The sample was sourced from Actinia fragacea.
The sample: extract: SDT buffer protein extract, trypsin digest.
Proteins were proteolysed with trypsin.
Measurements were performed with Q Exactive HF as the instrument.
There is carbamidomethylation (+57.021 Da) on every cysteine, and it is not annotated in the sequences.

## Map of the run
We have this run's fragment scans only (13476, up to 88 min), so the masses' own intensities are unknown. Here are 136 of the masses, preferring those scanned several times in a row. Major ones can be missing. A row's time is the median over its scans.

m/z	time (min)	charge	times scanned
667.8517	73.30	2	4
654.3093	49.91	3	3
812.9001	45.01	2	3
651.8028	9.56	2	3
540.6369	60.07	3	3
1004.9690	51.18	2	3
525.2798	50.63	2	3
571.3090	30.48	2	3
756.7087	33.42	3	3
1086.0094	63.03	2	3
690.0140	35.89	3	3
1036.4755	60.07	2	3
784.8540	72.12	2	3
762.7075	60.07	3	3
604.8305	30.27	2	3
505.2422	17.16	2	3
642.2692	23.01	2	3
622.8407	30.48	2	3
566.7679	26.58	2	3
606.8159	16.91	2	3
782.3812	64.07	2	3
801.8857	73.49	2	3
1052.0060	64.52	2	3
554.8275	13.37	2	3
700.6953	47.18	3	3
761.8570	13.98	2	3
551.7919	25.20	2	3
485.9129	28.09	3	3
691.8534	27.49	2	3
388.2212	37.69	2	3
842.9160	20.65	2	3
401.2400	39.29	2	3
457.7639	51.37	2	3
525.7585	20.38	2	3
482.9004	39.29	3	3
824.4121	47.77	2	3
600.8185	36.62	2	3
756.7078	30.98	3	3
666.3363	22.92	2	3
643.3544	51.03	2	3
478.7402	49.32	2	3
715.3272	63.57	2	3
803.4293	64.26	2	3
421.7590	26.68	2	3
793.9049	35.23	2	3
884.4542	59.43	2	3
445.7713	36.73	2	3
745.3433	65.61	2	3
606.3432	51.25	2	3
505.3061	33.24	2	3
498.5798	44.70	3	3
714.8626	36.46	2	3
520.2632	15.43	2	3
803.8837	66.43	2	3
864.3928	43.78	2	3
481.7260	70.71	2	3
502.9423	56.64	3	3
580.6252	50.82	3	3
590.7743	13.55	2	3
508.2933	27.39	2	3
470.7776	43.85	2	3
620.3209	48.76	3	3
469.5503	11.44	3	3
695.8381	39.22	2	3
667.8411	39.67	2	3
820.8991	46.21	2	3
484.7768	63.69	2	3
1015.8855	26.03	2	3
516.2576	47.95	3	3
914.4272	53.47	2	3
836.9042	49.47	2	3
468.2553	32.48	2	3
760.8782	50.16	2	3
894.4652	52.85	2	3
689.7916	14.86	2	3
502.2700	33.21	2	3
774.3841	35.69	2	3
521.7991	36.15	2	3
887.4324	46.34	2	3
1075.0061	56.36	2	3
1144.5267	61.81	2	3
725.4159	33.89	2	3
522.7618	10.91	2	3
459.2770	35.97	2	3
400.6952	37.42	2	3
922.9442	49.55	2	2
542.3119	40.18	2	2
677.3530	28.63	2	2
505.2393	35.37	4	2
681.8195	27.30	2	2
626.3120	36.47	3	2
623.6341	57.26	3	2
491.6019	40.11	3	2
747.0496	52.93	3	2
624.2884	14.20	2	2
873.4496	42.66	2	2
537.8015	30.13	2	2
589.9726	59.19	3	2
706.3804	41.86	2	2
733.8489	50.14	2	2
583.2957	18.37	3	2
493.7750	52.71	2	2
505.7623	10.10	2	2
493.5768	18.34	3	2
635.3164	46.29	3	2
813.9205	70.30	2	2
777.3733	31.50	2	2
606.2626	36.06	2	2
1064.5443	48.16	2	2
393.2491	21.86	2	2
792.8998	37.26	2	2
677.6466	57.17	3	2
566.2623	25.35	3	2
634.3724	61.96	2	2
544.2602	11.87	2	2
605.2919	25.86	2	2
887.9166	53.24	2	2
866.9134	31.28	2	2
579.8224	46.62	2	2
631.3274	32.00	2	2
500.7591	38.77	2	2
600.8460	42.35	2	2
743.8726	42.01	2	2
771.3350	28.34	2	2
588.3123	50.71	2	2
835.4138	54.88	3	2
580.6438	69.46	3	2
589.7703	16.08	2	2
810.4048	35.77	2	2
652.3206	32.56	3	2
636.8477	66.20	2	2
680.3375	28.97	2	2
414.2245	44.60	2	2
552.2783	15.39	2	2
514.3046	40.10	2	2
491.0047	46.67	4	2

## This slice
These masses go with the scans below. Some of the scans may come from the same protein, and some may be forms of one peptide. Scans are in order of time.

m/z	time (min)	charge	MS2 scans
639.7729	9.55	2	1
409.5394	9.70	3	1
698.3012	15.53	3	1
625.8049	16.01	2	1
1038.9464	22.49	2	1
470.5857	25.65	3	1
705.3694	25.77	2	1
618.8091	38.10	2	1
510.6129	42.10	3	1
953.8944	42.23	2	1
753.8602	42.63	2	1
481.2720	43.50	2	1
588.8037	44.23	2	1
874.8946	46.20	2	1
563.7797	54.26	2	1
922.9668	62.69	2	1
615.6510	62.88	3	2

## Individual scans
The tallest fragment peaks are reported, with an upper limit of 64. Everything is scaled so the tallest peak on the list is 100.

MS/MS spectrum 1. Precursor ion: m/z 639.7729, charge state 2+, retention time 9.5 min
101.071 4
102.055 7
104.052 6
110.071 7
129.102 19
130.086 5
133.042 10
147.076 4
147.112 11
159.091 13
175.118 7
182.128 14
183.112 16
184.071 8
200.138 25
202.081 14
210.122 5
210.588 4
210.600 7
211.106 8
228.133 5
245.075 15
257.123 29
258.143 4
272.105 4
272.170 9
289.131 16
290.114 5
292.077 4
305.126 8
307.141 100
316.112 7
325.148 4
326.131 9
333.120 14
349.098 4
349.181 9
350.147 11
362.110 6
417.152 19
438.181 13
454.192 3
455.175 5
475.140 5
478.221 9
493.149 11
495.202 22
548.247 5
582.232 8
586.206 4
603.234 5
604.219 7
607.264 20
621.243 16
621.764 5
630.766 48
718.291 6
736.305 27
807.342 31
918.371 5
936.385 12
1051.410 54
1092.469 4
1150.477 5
Fragment matches:
101.071,a1
102.055,Imm-E
175.118,y1
200.138,a2
210.122,b2-H2O
211.106,b2-NH3
228.133,b2
316.112,int DEA
325.148,b3-H2O
326.131,b3-NH3
349.181,y3
454.192,b4-H2O
455.175,b4-NH3
478.221,y4
607.264,y5
630.766,prec-H2O++
718.291,y6-H2O
736.305,y6
807.342,y7
918.371,y8-H2O
936.385,y8
1051.410,y9
1150.477,y10
Suggested sequence: QVDEAEEESSR
How sure: firm, 99%
Also possible: none close

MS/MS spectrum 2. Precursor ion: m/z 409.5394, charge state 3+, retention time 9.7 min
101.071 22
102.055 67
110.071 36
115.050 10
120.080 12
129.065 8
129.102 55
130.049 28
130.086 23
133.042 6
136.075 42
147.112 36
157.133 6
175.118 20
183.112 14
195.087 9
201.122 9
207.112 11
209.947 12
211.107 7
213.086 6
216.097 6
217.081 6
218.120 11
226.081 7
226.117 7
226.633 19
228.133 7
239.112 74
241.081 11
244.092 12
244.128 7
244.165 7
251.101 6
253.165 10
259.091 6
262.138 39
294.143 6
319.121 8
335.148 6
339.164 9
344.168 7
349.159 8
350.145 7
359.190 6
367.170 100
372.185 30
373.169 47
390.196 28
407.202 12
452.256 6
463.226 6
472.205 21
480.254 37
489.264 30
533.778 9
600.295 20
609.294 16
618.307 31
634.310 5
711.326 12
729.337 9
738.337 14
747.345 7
Fragment matches:
101.071,Imm-Q
102.055,Imm-E
110.071,Imm-H
129.102,y1-H2O
130.086,y1-NH3
147.112,y1
216.097,int QD-CO
228.133,int VQ
239.112,b2
241.081,int EE-H2O
244.092,int QD
244.128,y2-H2O
259.091,int EE
262.138,y2
349.159,b3-H2O
350.145,b3-NH3
367.170,b3
372.185,y3-H2O
373.169,y3-NH3
390.196,y3
452.256,a4
463.226,b4-NH3
472.205,int EVQD
480.254,b4
489.264,y4
600.295,y5-H2O
609.294,b5
618.307,y5
729.337,y6-H2O
738.337,b6
747.345,y6
Suggested sequence: THQLEEVQDK
How sure: firm, 99%
Also possible: none close

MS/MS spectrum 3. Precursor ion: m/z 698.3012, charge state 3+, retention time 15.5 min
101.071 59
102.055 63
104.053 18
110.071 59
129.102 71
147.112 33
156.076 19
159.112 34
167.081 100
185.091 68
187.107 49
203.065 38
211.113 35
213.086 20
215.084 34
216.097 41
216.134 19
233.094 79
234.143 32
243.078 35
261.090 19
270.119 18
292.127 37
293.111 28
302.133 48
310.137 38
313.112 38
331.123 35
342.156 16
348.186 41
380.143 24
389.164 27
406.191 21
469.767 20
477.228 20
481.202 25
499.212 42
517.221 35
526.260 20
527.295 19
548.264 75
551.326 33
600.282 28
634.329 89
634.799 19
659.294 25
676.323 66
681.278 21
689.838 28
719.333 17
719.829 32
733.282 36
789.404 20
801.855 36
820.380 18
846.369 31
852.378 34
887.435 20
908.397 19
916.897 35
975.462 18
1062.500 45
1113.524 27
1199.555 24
Fragment matches:
101.071,Imm-Q
102.055,a1
104.053,Imm-M
110.071,Imm-H
129.102,y1-H2O
147.112,y1
216.134,y2-H2O
233.094,a2
234.143,y2
243.078,b2-H2O
261.090,b2
313.112,int ENS-H2O
331.123,int ENS
348.186,y3
477.228,y4
548.264,y5
600.282,y11++
659.294,y6-NH3
676.323,y6
719.333,y13-H2O++
719.829,y13-NH3++
789.404,y7
801.855,y14++
820.380,y15-CH4SO++
852.378,y15++
908.397,y16-NH3++
916.897,y16++
975.462,y9
1062.500,y10
1199.555,y11
Suggested sequence: EMETM[+15.9949]QQHSDALQAENSK
How sure: firm, 99%
Also possible: none close

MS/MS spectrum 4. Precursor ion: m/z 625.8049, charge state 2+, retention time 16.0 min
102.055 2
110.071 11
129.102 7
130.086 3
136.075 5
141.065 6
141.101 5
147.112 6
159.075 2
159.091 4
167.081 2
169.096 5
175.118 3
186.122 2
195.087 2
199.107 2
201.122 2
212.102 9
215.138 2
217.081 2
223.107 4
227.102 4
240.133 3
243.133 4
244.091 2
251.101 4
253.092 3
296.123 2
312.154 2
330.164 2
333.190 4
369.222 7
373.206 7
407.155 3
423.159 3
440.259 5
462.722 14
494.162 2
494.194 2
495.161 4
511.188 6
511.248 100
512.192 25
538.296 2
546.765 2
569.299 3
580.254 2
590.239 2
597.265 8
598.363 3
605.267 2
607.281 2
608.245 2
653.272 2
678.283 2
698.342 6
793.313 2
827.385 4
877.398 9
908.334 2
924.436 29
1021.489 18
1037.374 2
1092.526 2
Fragment matches:
102.055,Imm-E
141.065,b2-H2O
141.101,int AP-CO
159.075,b2
169.096,int AP
175.118,y1
199.107,int PE-CO
212.102,b3-H2O
227.102,int PE
369.222,y3
440.259,y4
462.722,y8++
511.248,y9++
546.765,y10++
569.299,y5
653.272,int PPEEEA
698.342,y6
827.385,y7
924.436,y8
1021.489,y9
1092.526,y10
Suggested sequence: GTAPPEEEAPPR
How sure: firm, 99%
Also possible: none close

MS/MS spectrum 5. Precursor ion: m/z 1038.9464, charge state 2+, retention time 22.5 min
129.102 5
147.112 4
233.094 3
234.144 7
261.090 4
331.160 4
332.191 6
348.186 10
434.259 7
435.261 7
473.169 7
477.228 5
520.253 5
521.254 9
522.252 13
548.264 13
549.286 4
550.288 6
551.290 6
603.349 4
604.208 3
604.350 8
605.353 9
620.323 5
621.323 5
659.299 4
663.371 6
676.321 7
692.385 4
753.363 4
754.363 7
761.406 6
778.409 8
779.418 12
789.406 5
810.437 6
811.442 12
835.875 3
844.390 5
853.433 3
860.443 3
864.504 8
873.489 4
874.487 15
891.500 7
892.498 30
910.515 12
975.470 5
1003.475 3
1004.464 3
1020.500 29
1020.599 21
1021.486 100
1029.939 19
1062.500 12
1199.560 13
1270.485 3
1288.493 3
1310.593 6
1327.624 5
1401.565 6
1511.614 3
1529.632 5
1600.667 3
Against scan 3, the neutral mass is about 16.00 Da lighter. The peaks in common include that scan's y3, y4, y5, y6, y7, y9, y10 and y11. Shifted by that mass, divided by the ion's charge: scan 3's y15++ to 844.390.
Fragment matches:
129.102,y1-H2O
147.112,y1
233.094,a2
234.144,y2
261.090,b2
331.160,y3-NH3
348.186,y3
473.169,b4-H2O
477.228,y4
548.264,y5
604.208,b5-H2O
659.299,y6-NH3
676.321,y6
789.406,y7
835.875,y15-NH3++
844.390,y15++
860.443,y8
975.470,y9
1029.939,prec-H2O++
1062.500,y10
1199.560,y11
1270.485,b11-H2O
1288.493,b11
1310.593,y12-NH3
1327.624,y12
1401.565,b12
1511.614,b13-H2O
1529.632,b13
1600.667,b14
Suggested sequence: EMETMQQHSDALQAENSK
How sure: firm, 99%
Also possible: none close

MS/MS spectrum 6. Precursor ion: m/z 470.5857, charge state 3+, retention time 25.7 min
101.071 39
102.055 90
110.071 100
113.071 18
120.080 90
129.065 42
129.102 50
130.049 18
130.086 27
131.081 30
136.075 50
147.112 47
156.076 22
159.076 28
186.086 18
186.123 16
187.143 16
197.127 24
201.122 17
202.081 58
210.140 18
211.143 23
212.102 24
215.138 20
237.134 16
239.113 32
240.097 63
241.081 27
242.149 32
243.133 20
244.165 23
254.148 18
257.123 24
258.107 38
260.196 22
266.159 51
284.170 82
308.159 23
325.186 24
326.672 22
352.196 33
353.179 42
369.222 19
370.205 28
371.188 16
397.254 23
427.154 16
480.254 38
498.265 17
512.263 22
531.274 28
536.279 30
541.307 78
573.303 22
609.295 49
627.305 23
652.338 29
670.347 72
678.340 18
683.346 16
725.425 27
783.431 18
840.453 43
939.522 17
Fragment matches:
101.071,a1
102.055,Imm-E
110.071,Imm-H
129.102,y1-H2O
130.086,y1-NH3
131.081,int AS-CO
147.112,y1
159.076,int AS
215.138,int EL-CO
237.134,int VH
239.113,b2-H2O
240.097,b2-NH3
242.149,int QI
243.133,int EL
257.123,b2
258.107,int QE
266.159,y2-H2O
284.170,y2
326.672,y6-H2O++
352.196,b3-H2O
353.179,b3-NH3
370.205,b3
371.188,int IQE
480.254,b4-H2O
498.265,b4
541.307,y5
609.295,b5-H2O
627.305,b5
652.338,y6-H2O
670.347,y6
783.431,y7
Suggested sequence: QQIQELEASVHK
How sure: firm, 99%
Also possible: none close

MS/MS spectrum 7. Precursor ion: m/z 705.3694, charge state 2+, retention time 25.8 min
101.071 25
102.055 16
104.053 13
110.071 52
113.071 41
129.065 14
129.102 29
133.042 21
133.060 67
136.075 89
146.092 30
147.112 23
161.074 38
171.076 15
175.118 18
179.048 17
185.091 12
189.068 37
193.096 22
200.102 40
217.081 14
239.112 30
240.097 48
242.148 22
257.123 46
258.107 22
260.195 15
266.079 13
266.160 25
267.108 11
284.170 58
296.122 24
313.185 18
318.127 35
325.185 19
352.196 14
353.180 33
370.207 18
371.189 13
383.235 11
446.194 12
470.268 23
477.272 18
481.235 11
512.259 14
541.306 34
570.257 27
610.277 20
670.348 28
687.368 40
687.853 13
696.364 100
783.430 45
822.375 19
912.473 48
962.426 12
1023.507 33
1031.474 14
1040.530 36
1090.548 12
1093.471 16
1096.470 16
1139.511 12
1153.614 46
Same neutral mass as scan 6, in a different charge state and at about the same time. Shared peaks include that scan's b2, b3, y1, y2, y5, y6 and y7.
Fragment matches:
101.071,a1
102.055,Imm-E
110.071,Imm-H
129.102,y1-H2O
147.112,y1
239.112,b2-H2O
240.097,b2-NH3
242.148,int QI
257.123,b2
258.107,int QE
266.160,y2-H2O
284.170,y2
352.196,b3-H2O
353.180,b3-NH3
370.207,b3
371.189,int IQE
383.235,y3
470.268,y4
481.235,b4-NH3
512.259,y9-NH3++
541.306,y5
610.277,b5-NH3
670.348,y6
696.364,prec-H2O++
783.430,y7
912.473,y8
1023.507,y9-NH3
1040.530,y9
1153.614,y10
Suggested sequence: QQIQELEASVHK
How sure: firm, 99%
Also possible: none close

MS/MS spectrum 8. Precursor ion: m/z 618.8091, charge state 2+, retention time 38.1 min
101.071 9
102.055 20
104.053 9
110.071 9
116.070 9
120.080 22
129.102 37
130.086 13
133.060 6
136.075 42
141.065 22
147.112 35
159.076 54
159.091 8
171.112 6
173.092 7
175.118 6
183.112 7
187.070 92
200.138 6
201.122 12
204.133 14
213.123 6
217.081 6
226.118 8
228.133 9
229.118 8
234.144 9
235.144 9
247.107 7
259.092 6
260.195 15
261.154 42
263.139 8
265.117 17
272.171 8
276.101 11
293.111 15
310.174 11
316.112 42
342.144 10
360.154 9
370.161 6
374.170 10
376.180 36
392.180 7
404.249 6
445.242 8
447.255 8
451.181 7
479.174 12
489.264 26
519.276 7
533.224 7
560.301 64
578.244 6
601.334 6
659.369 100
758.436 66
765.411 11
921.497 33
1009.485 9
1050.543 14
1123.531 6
Fragment matches:
102.055,Imm-E
129.102,y1-H2O
130.086,y1-NH3
136.075,Imm-Y
147.112,y1
159.076,a2
171.112,int VA
187.070,b2
201.122,int LD-CO
204.133,y2
229.118,int LD
235.144,int YV-CO
259.092,int EE
261.154,y3
263.139,int YV
265.117,int EY-CO
293.111,int EY
316.112,b3
374.170,int EYV-H2O
376.180,y4
392.180,int EYV
451.181,a4
479.174,b4
489.264,y5
560.301,y6
578.244,b5
659.369,y7
758.436,y8
921.497,y9
1050.543,y10
Suggested sequence: GEEYVVALDGGK
How sure: firm, 99%
Also possible: none close

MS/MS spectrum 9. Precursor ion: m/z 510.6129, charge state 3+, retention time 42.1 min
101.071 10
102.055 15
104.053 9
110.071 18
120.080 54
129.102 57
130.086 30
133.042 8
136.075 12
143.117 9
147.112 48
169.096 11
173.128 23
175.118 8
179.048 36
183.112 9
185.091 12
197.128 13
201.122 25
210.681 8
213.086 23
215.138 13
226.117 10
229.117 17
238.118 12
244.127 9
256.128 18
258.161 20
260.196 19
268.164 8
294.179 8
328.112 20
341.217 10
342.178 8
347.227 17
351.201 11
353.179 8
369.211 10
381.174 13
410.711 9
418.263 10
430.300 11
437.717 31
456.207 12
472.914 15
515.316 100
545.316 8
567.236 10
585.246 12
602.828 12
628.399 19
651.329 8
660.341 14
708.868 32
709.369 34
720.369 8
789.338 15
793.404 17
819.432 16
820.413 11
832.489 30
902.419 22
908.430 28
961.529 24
Fragment matches:
102.055,Imm-E
120.080,Imm-F
129.102,y1-H2O
130.086,y1-NH3
147.112,y1
169.096,int PA
185.091,int PD-CO
201.122,y4-NH3++
213.086,int PD
238.118,int PAS-H2O
244.127,int DK
256.128,int PAS
258.161,y5++
260.196,y2
328.112,int PDD
347.227,y3
369.211,int LPAS
418.263,y4
456.207,int PDDK
472.914,y13+++
515.316,y5
545.316,y10++
585.246,int PDDKE
602.828,y11++
628.399,y6
660.341,y12++
708.868,y13++
709.369,y13++ 13C
832.489,y8
902.419,b8
961.529,y9
Suggested sequence: IPDDKEGFLPASIK
How sure: firm, 99%
Also possible: none close

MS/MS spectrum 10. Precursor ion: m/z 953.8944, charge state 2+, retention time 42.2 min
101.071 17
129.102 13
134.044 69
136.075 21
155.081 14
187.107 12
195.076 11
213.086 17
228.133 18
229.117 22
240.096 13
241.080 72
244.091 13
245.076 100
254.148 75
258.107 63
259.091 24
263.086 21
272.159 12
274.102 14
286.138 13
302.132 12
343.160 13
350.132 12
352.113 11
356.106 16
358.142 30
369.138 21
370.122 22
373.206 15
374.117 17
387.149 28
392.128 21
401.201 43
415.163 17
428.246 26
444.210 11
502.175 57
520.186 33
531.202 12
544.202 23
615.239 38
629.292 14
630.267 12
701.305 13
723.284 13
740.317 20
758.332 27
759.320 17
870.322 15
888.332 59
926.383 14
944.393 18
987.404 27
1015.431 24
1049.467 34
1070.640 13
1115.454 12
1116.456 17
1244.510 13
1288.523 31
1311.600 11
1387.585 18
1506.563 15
Fragment matches:
101.071,Imm-Q
134.044,y1
155.081,b2-H2O
228.133,int VQ
229.117,int VE
240.096,int QE-H2O
241.080,int EE-H2O
245.076,y2-H2O
254.148,b3-H2O
258.107,int QE
259.091,int EE
263.086,y2
272.159,b3
274.102,int SAD
286.138,int ADV
343.160,int DVQ
358.142,int EPM
369.138,int QEE-H2O
373.206,a4
374.117,y3-H2O
387.149,int QEE
392.128,y3
401.201,b4
415.163,int PMEG
502.175,y4-H2O
520.186,y4
544.202,int PMEGE
615.239,int PMEGEA
629.292,b6
740.317,b7-H2O
758.332,b7
926.383,b9-H2O
944.393,b9
1015.431,b10
1288.523,b13
1387.585,b14
1506.563,y14
Suggested sequence: ATVEPMEGEASADVQEED
How sure: firm, 99%
Also possible: none close

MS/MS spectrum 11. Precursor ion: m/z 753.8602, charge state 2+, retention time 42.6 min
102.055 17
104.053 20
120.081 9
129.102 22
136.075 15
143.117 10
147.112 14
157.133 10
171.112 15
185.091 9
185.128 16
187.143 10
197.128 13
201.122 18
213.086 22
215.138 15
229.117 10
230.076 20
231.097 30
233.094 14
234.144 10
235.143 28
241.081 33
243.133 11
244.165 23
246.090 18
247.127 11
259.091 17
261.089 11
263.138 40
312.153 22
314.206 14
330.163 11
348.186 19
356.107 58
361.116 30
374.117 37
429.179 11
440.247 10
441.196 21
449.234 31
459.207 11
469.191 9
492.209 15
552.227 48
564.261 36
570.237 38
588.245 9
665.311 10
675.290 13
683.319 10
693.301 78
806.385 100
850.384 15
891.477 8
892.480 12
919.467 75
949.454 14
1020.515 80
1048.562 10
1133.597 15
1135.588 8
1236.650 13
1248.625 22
Fragment matches:
102.055,a1
129.102,y1-H2O
147.112,y1
187.143,int LT-CO
197.128,int LT-H2O
201.122,int DL-CO
215.138,int LT
229.117,int DL
231.097,a2
234.144,y2
241.081,b2-H2O
243.133,int IE
259.091,b2
312.153,int DLT-H2O
330.163,int DLT
348.186,y3
356.107,b3-H2O
374.117,b3
449.234,y4
459.207,int EDLT
469.191,b4-H2O
564.261,y5
570.237,b5-H2O
588.245,b5
675.290,y6-H2O
683.319,b6-H2O
693.301,y6
806.385,y7
919.467,y8
1020.515,y9
1133.597,y10
1248.625,y11
Suggested sequence: EEDLTLIEDTNSK
How sure: firm, 99%
Also possible: none close

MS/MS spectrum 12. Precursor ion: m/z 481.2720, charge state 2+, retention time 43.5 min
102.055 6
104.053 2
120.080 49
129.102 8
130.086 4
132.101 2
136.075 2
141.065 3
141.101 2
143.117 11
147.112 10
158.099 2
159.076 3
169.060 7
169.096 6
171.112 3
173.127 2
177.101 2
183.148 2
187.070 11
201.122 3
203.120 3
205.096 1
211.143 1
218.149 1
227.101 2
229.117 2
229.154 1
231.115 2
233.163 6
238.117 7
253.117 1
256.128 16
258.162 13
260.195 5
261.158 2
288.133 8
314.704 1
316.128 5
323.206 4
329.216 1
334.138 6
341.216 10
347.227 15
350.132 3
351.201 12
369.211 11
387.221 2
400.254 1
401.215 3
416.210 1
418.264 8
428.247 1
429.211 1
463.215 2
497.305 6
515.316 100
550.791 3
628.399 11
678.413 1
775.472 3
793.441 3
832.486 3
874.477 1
Against scan 9, this peptide measures about 568.29 Da lighter. The peaks in common include scan 9's y1, y2, y3, y4, y5, y5++, y6 and y8. Shifted by that mass: that scan's b8 to 334.138 (b3 here).
Fragment matches:
102.055,a1
120.080,Imm-F
129.102,y1-H2O
130.086,y1-NH3
141.101,int PA-CO
147.112,y1
159.076,a2
169.060,b2-H2O
169.096,int PA
177.101,int GF-CO
183.148,int LP-CO
187.070,b2
201.122,y4-NH3++
205.096,int GF
211.143,int LP
233.163,int FL-CO
238.117,int PAS-H2O
256.128,int PAS
258.162,y5++
260.195,y2
261.158,int FL
314.704,y6++
316.128,b3-H2O
329.216,y3-H2O
334.138,b3
347.227,y3
369.211,int LPAS
400.254,y4-H2O
418.264,y4
429.211,b4-H2O
497.305,y5-H2O
515.316,y5
628.399,y6
775.472,y7
832.486,y8
Suggested sequence: EGFLPASIK
How sure: firm, 99%
Also possible: none close

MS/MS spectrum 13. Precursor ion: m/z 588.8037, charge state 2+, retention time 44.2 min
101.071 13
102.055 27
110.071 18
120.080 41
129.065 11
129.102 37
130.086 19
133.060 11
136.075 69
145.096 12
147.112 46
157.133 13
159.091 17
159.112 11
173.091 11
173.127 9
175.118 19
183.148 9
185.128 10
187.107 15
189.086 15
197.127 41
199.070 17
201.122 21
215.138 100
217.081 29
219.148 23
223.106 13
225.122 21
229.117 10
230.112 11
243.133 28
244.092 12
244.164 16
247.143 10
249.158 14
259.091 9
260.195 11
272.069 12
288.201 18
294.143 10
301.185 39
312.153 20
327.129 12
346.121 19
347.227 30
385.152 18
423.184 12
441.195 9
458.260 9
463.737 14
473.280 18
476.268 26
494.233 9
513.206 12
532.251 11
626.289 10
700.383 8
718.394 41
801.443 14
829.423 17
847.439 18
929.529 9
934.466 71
Fragment matches:
102.055,a1
129.102,y1-H2O
130.086,y1-NH3
147.112,y1
215.138,a2
225.122,b2-H2O
243.133,b2
260.195,y2
312.153,b3-H2O
346.121,int SEE
347.227,y3
441.195,b4-H2O
458.260,y4-H2O
476.268,y4
700.383,y6-H2O
718.394,y6
829.423,y7-H2O
847.439,y7
934.466,y8
Suggested sequence: ELSEELESLK
How sure: firm, 99%
Also possible: none close

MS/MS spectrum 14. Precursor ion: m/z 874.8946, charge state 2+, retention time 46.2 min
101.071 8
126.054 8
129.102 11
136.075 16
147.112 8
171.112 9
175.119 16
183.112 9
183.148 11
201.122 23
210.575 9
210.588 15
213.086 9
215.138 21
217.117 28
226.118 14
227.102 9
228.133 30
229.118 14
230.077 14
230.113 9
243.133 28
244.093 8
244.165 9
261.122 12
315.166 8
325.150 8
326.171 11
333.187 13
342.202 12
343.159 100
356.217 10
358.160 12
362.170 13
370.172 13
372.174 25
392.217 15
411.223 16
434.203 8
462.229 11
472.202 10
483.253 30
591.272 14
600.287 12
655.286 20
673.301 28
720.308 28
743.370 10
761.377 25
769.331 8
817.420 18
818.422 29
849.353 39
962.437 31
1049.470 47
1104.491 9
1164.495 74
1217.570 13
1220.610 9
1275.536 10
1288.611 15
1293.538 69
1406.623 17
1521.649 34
Fragment matches:
175.119,y1
183.112,int SL-H2O
201.122,int SL
215.138,int LE-CO
228.133,b2
229.118,int DL
230.077,int ND
243.133,int LE
315.166,a3
325.150,b3-H2O
333.187,y3
343.159,b3
358.160,int DLE
372.174,int LEE
462.229,y4
472.202,int NDLE
591.272,y5
720.308,y6
769.331,b7-H2O
849.353,y7
962.437,y8
1049.470,y9
1164.495,y10
1275.536,y11-H2O
1293.538,y11
1406.623,y12
1521.649,y13
Suggested sequence: INDLEDSLEEEESAR
How sure: firm, 99%
Also possible: none close

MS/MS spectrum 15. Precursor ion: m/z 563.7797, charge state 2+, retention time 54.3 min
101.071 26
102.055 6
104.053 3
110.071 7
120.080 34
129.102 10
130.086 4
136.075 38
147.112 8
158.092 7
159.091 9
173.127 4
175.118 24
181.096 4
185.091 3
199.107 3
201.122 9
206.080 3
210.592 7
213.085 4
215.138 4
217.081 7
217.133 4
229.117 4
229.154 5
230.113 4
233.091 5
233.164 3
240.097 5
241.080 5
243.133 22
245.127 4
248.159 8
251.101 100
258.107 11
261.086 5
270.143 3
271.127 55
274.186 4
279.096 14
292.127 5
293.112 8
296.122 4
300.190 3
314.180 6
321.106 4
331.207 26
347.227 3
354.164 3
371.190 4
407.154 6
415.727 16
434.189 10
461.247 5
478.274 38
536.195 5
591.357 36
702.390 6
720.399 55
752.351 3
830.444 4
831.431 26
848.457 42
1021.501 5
Fragment matches:
101.071,Imm-Q
102.055,Imm-E
120.080,Imm-F
136.075,Imm-Y
158.092,y1-NH3
175.118,y1
215.138,int EL-CO
230.113,int QE-CO
240.097,int QE-H2O
243.133,int EL
251.101,a2
258.107,int QE
261.086,b2-H2O
274.186,y2
279.096,b2
292.127,int YQ
314.180,y3-NH3
331.207,y3
371.190,int QEL
407.154,b3
415.727,y7-H2O++
461.247,y4-NH3
478.274,y4
536.195,b4
591.357,y5
702.390,y6-H2O
720.399,y6
830.444,y7-H2O
831.431,y7-NH3
848.457,y7
Suggested sequence: DYQELFGVR
How sure: firm, 99%
Also possible: none close

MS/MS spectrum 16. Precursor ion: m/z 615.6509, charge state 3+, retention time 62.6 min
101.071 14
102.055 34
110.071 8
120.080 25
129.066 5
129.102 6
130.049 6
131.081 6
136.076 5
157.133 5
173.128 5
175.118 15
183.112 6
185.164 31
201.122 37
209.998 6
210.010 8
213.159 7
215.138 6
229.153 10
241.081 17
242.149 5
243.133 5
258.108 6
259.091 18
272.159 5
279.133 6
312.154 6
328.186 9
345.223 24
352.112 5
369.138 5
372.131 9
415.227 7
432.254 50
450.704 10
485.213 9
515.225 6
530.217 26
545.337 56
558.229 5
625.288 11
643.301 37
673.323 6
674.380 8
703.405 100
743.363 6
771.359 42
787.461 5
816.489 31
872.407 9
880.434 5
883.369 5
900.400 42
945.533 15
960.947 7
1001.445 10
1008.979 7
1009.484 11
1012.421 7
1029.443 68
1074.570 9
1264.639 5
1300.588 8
Fragment matches:
101.071,Imm-Q
102.055,a1
173.128,int LS-CO
175.118,y1
183.112,int LS-H2O
201.122,int LS
215.138,int EL-CO
241.081,int EE-H2O
242.149,int LQ
243.133,int EL
258.108,int QE
259.091,int EE
272.159,int LSA
345.223,y3
415.227,y4-NH3
432.254,y4
450.704,b7++
515.225,b8++
530.217,b4
545.337,y5
625.288,b5-H2O
643.301,b5
703.405,y7
743.363,a6
771.359,b6
816.489,y8
872.407,a7
883.369,b7-NH3
900.400,b7
945.533,y9
1001.445,a8
1012.421,b8-NH3
1029.443,b8
1074.570,y10
1300.588,b11
Suggested sequence: ERDELQEELSAISGLR
How sure: firm, 99%
Also possible: none close

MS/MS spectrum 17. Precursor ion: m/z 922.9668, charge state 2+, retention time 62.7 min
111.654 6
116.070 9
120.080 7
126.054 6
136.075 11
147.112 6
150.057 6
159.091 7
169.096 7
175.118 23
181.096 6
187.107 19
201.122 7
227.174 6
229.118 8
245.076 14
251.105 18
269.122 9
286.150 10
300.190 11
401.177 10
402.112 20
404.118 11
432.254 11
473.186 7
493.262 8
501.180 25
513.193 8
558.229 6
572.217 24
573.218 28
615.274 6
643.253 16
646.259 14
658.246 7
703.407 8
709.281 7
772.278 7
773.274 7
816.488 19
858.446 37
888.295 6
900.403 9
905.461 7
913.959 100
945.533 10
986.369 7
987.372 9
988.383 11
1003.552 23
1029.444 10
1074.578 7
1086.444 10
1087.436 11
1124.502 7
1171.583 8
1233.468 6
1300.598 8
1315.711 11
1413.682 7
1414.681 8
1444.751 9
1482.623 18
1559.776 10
The same neutral mass as scan 16, at another charge and at about the same time. The peaks in common include that scan's b8, b11, y1, y4, y7, y8, y9 and y10.
Fragment matches:
175.118,y1
201.122,int LS
245.076,int DE
269.122,b2-NH3
286.150,b2
401.177,b3
432.254,y4
513.193,b4-NH3
703.407,y7
816.488,y8
858.446,y15++
900.403,b7
913.959,prec-H2O++
945.533,y9
1029.444,b8
1074.578,y10
1300.598,b11
1315.711,y12
1413.682,b12
1414.681,b12 13C
1444.751,y13
1559.776,y14
Suggested sequence: ERDELQEELSAISGLR
How sure: firm, 99%
Also possible: none close

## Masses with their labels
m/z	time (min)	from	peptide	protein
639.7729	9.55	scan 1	QVDEAEEESSR	Myosin-10-like (A0A6P8J216)
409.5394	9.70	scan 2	THQLEEVQDK	Myosin-10-like (A0A6P8J216)
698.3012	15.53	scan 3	EMETM[+15.9949]QQHSDALQAENSK	Myosin-10-like (A0A6P8J216)
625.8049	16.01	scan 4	GTAPPEEEAPPR	Actin-binding LIM protein 3-like (A0A6P8IJP9)
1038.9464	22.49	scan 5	EMETMQQHSDALQAENSK	Myosin-10-like (A0A6P8J216)
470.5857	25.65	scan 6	QQIQELEASVHK	Myosin-10-like (A0A6P8J216)
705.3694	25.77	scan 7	QQIQELEASVHK	Myosin-10-like (A0A6P8J216)
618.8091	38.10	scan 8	GEEYVVALDGGK	Myosin-10-like (A0A6P8J216)
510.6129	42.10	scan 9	IPDDKEGFLPASIK	Myosin-10-like (A0A6P8J216)
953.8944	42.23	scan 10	ATVEPMEGEASADVQEED	Myosin-10-like (A0A6P8J216)
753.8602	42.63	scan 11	EEDLTLIEDTNSK	Myosin-10-like (A0A6P8J216)
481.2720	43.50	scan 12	EGFLPASIK	Myosin-10-like (A0A6P8J216)
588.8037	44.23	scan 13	ELSEELESLK	Myosin-10-like (A0A6P8J216)
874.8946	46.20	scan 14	INDLEDSLEEEESAR	Myosin-10-like (A0A6P8J216)
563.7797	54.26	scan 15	DYQELFGVR	Actin-binding LIM protein 3-like (A0A6P8IJP9)
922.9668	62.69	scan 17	ERDELQEELSAISGLR	Myosin-10-like (A0A6P8J216)
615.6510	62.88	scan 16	ERDELQEELSAISGLR	Myosin-10-like (A0A6P8J216)

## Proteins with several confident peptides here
- Scans 1, 2, 3, 5, 6, 7, 8, 9, 10, 11, 12, 13, 14, 16 and 17: 12 peptides of Myosin-10-like (LOC116307794, A0A6P8J216, Actinia tenebrosa). These scans cover residues 32-45, 49-60, 940-954, 972-984, 1064-1075, 1131-1140, 1388-1405, 1477-1486, 1697-1712, 1873-1883 and 1944-1961 of its 1961 residues.
- Scans 4 and 15: 2 peptides of Actin-binding LIM protein 3-like (LOC116301977, A0A6P8IJP9, Actinia tenebrosa). These scans cover residues 190-198 and 302-313 of its 458 residues.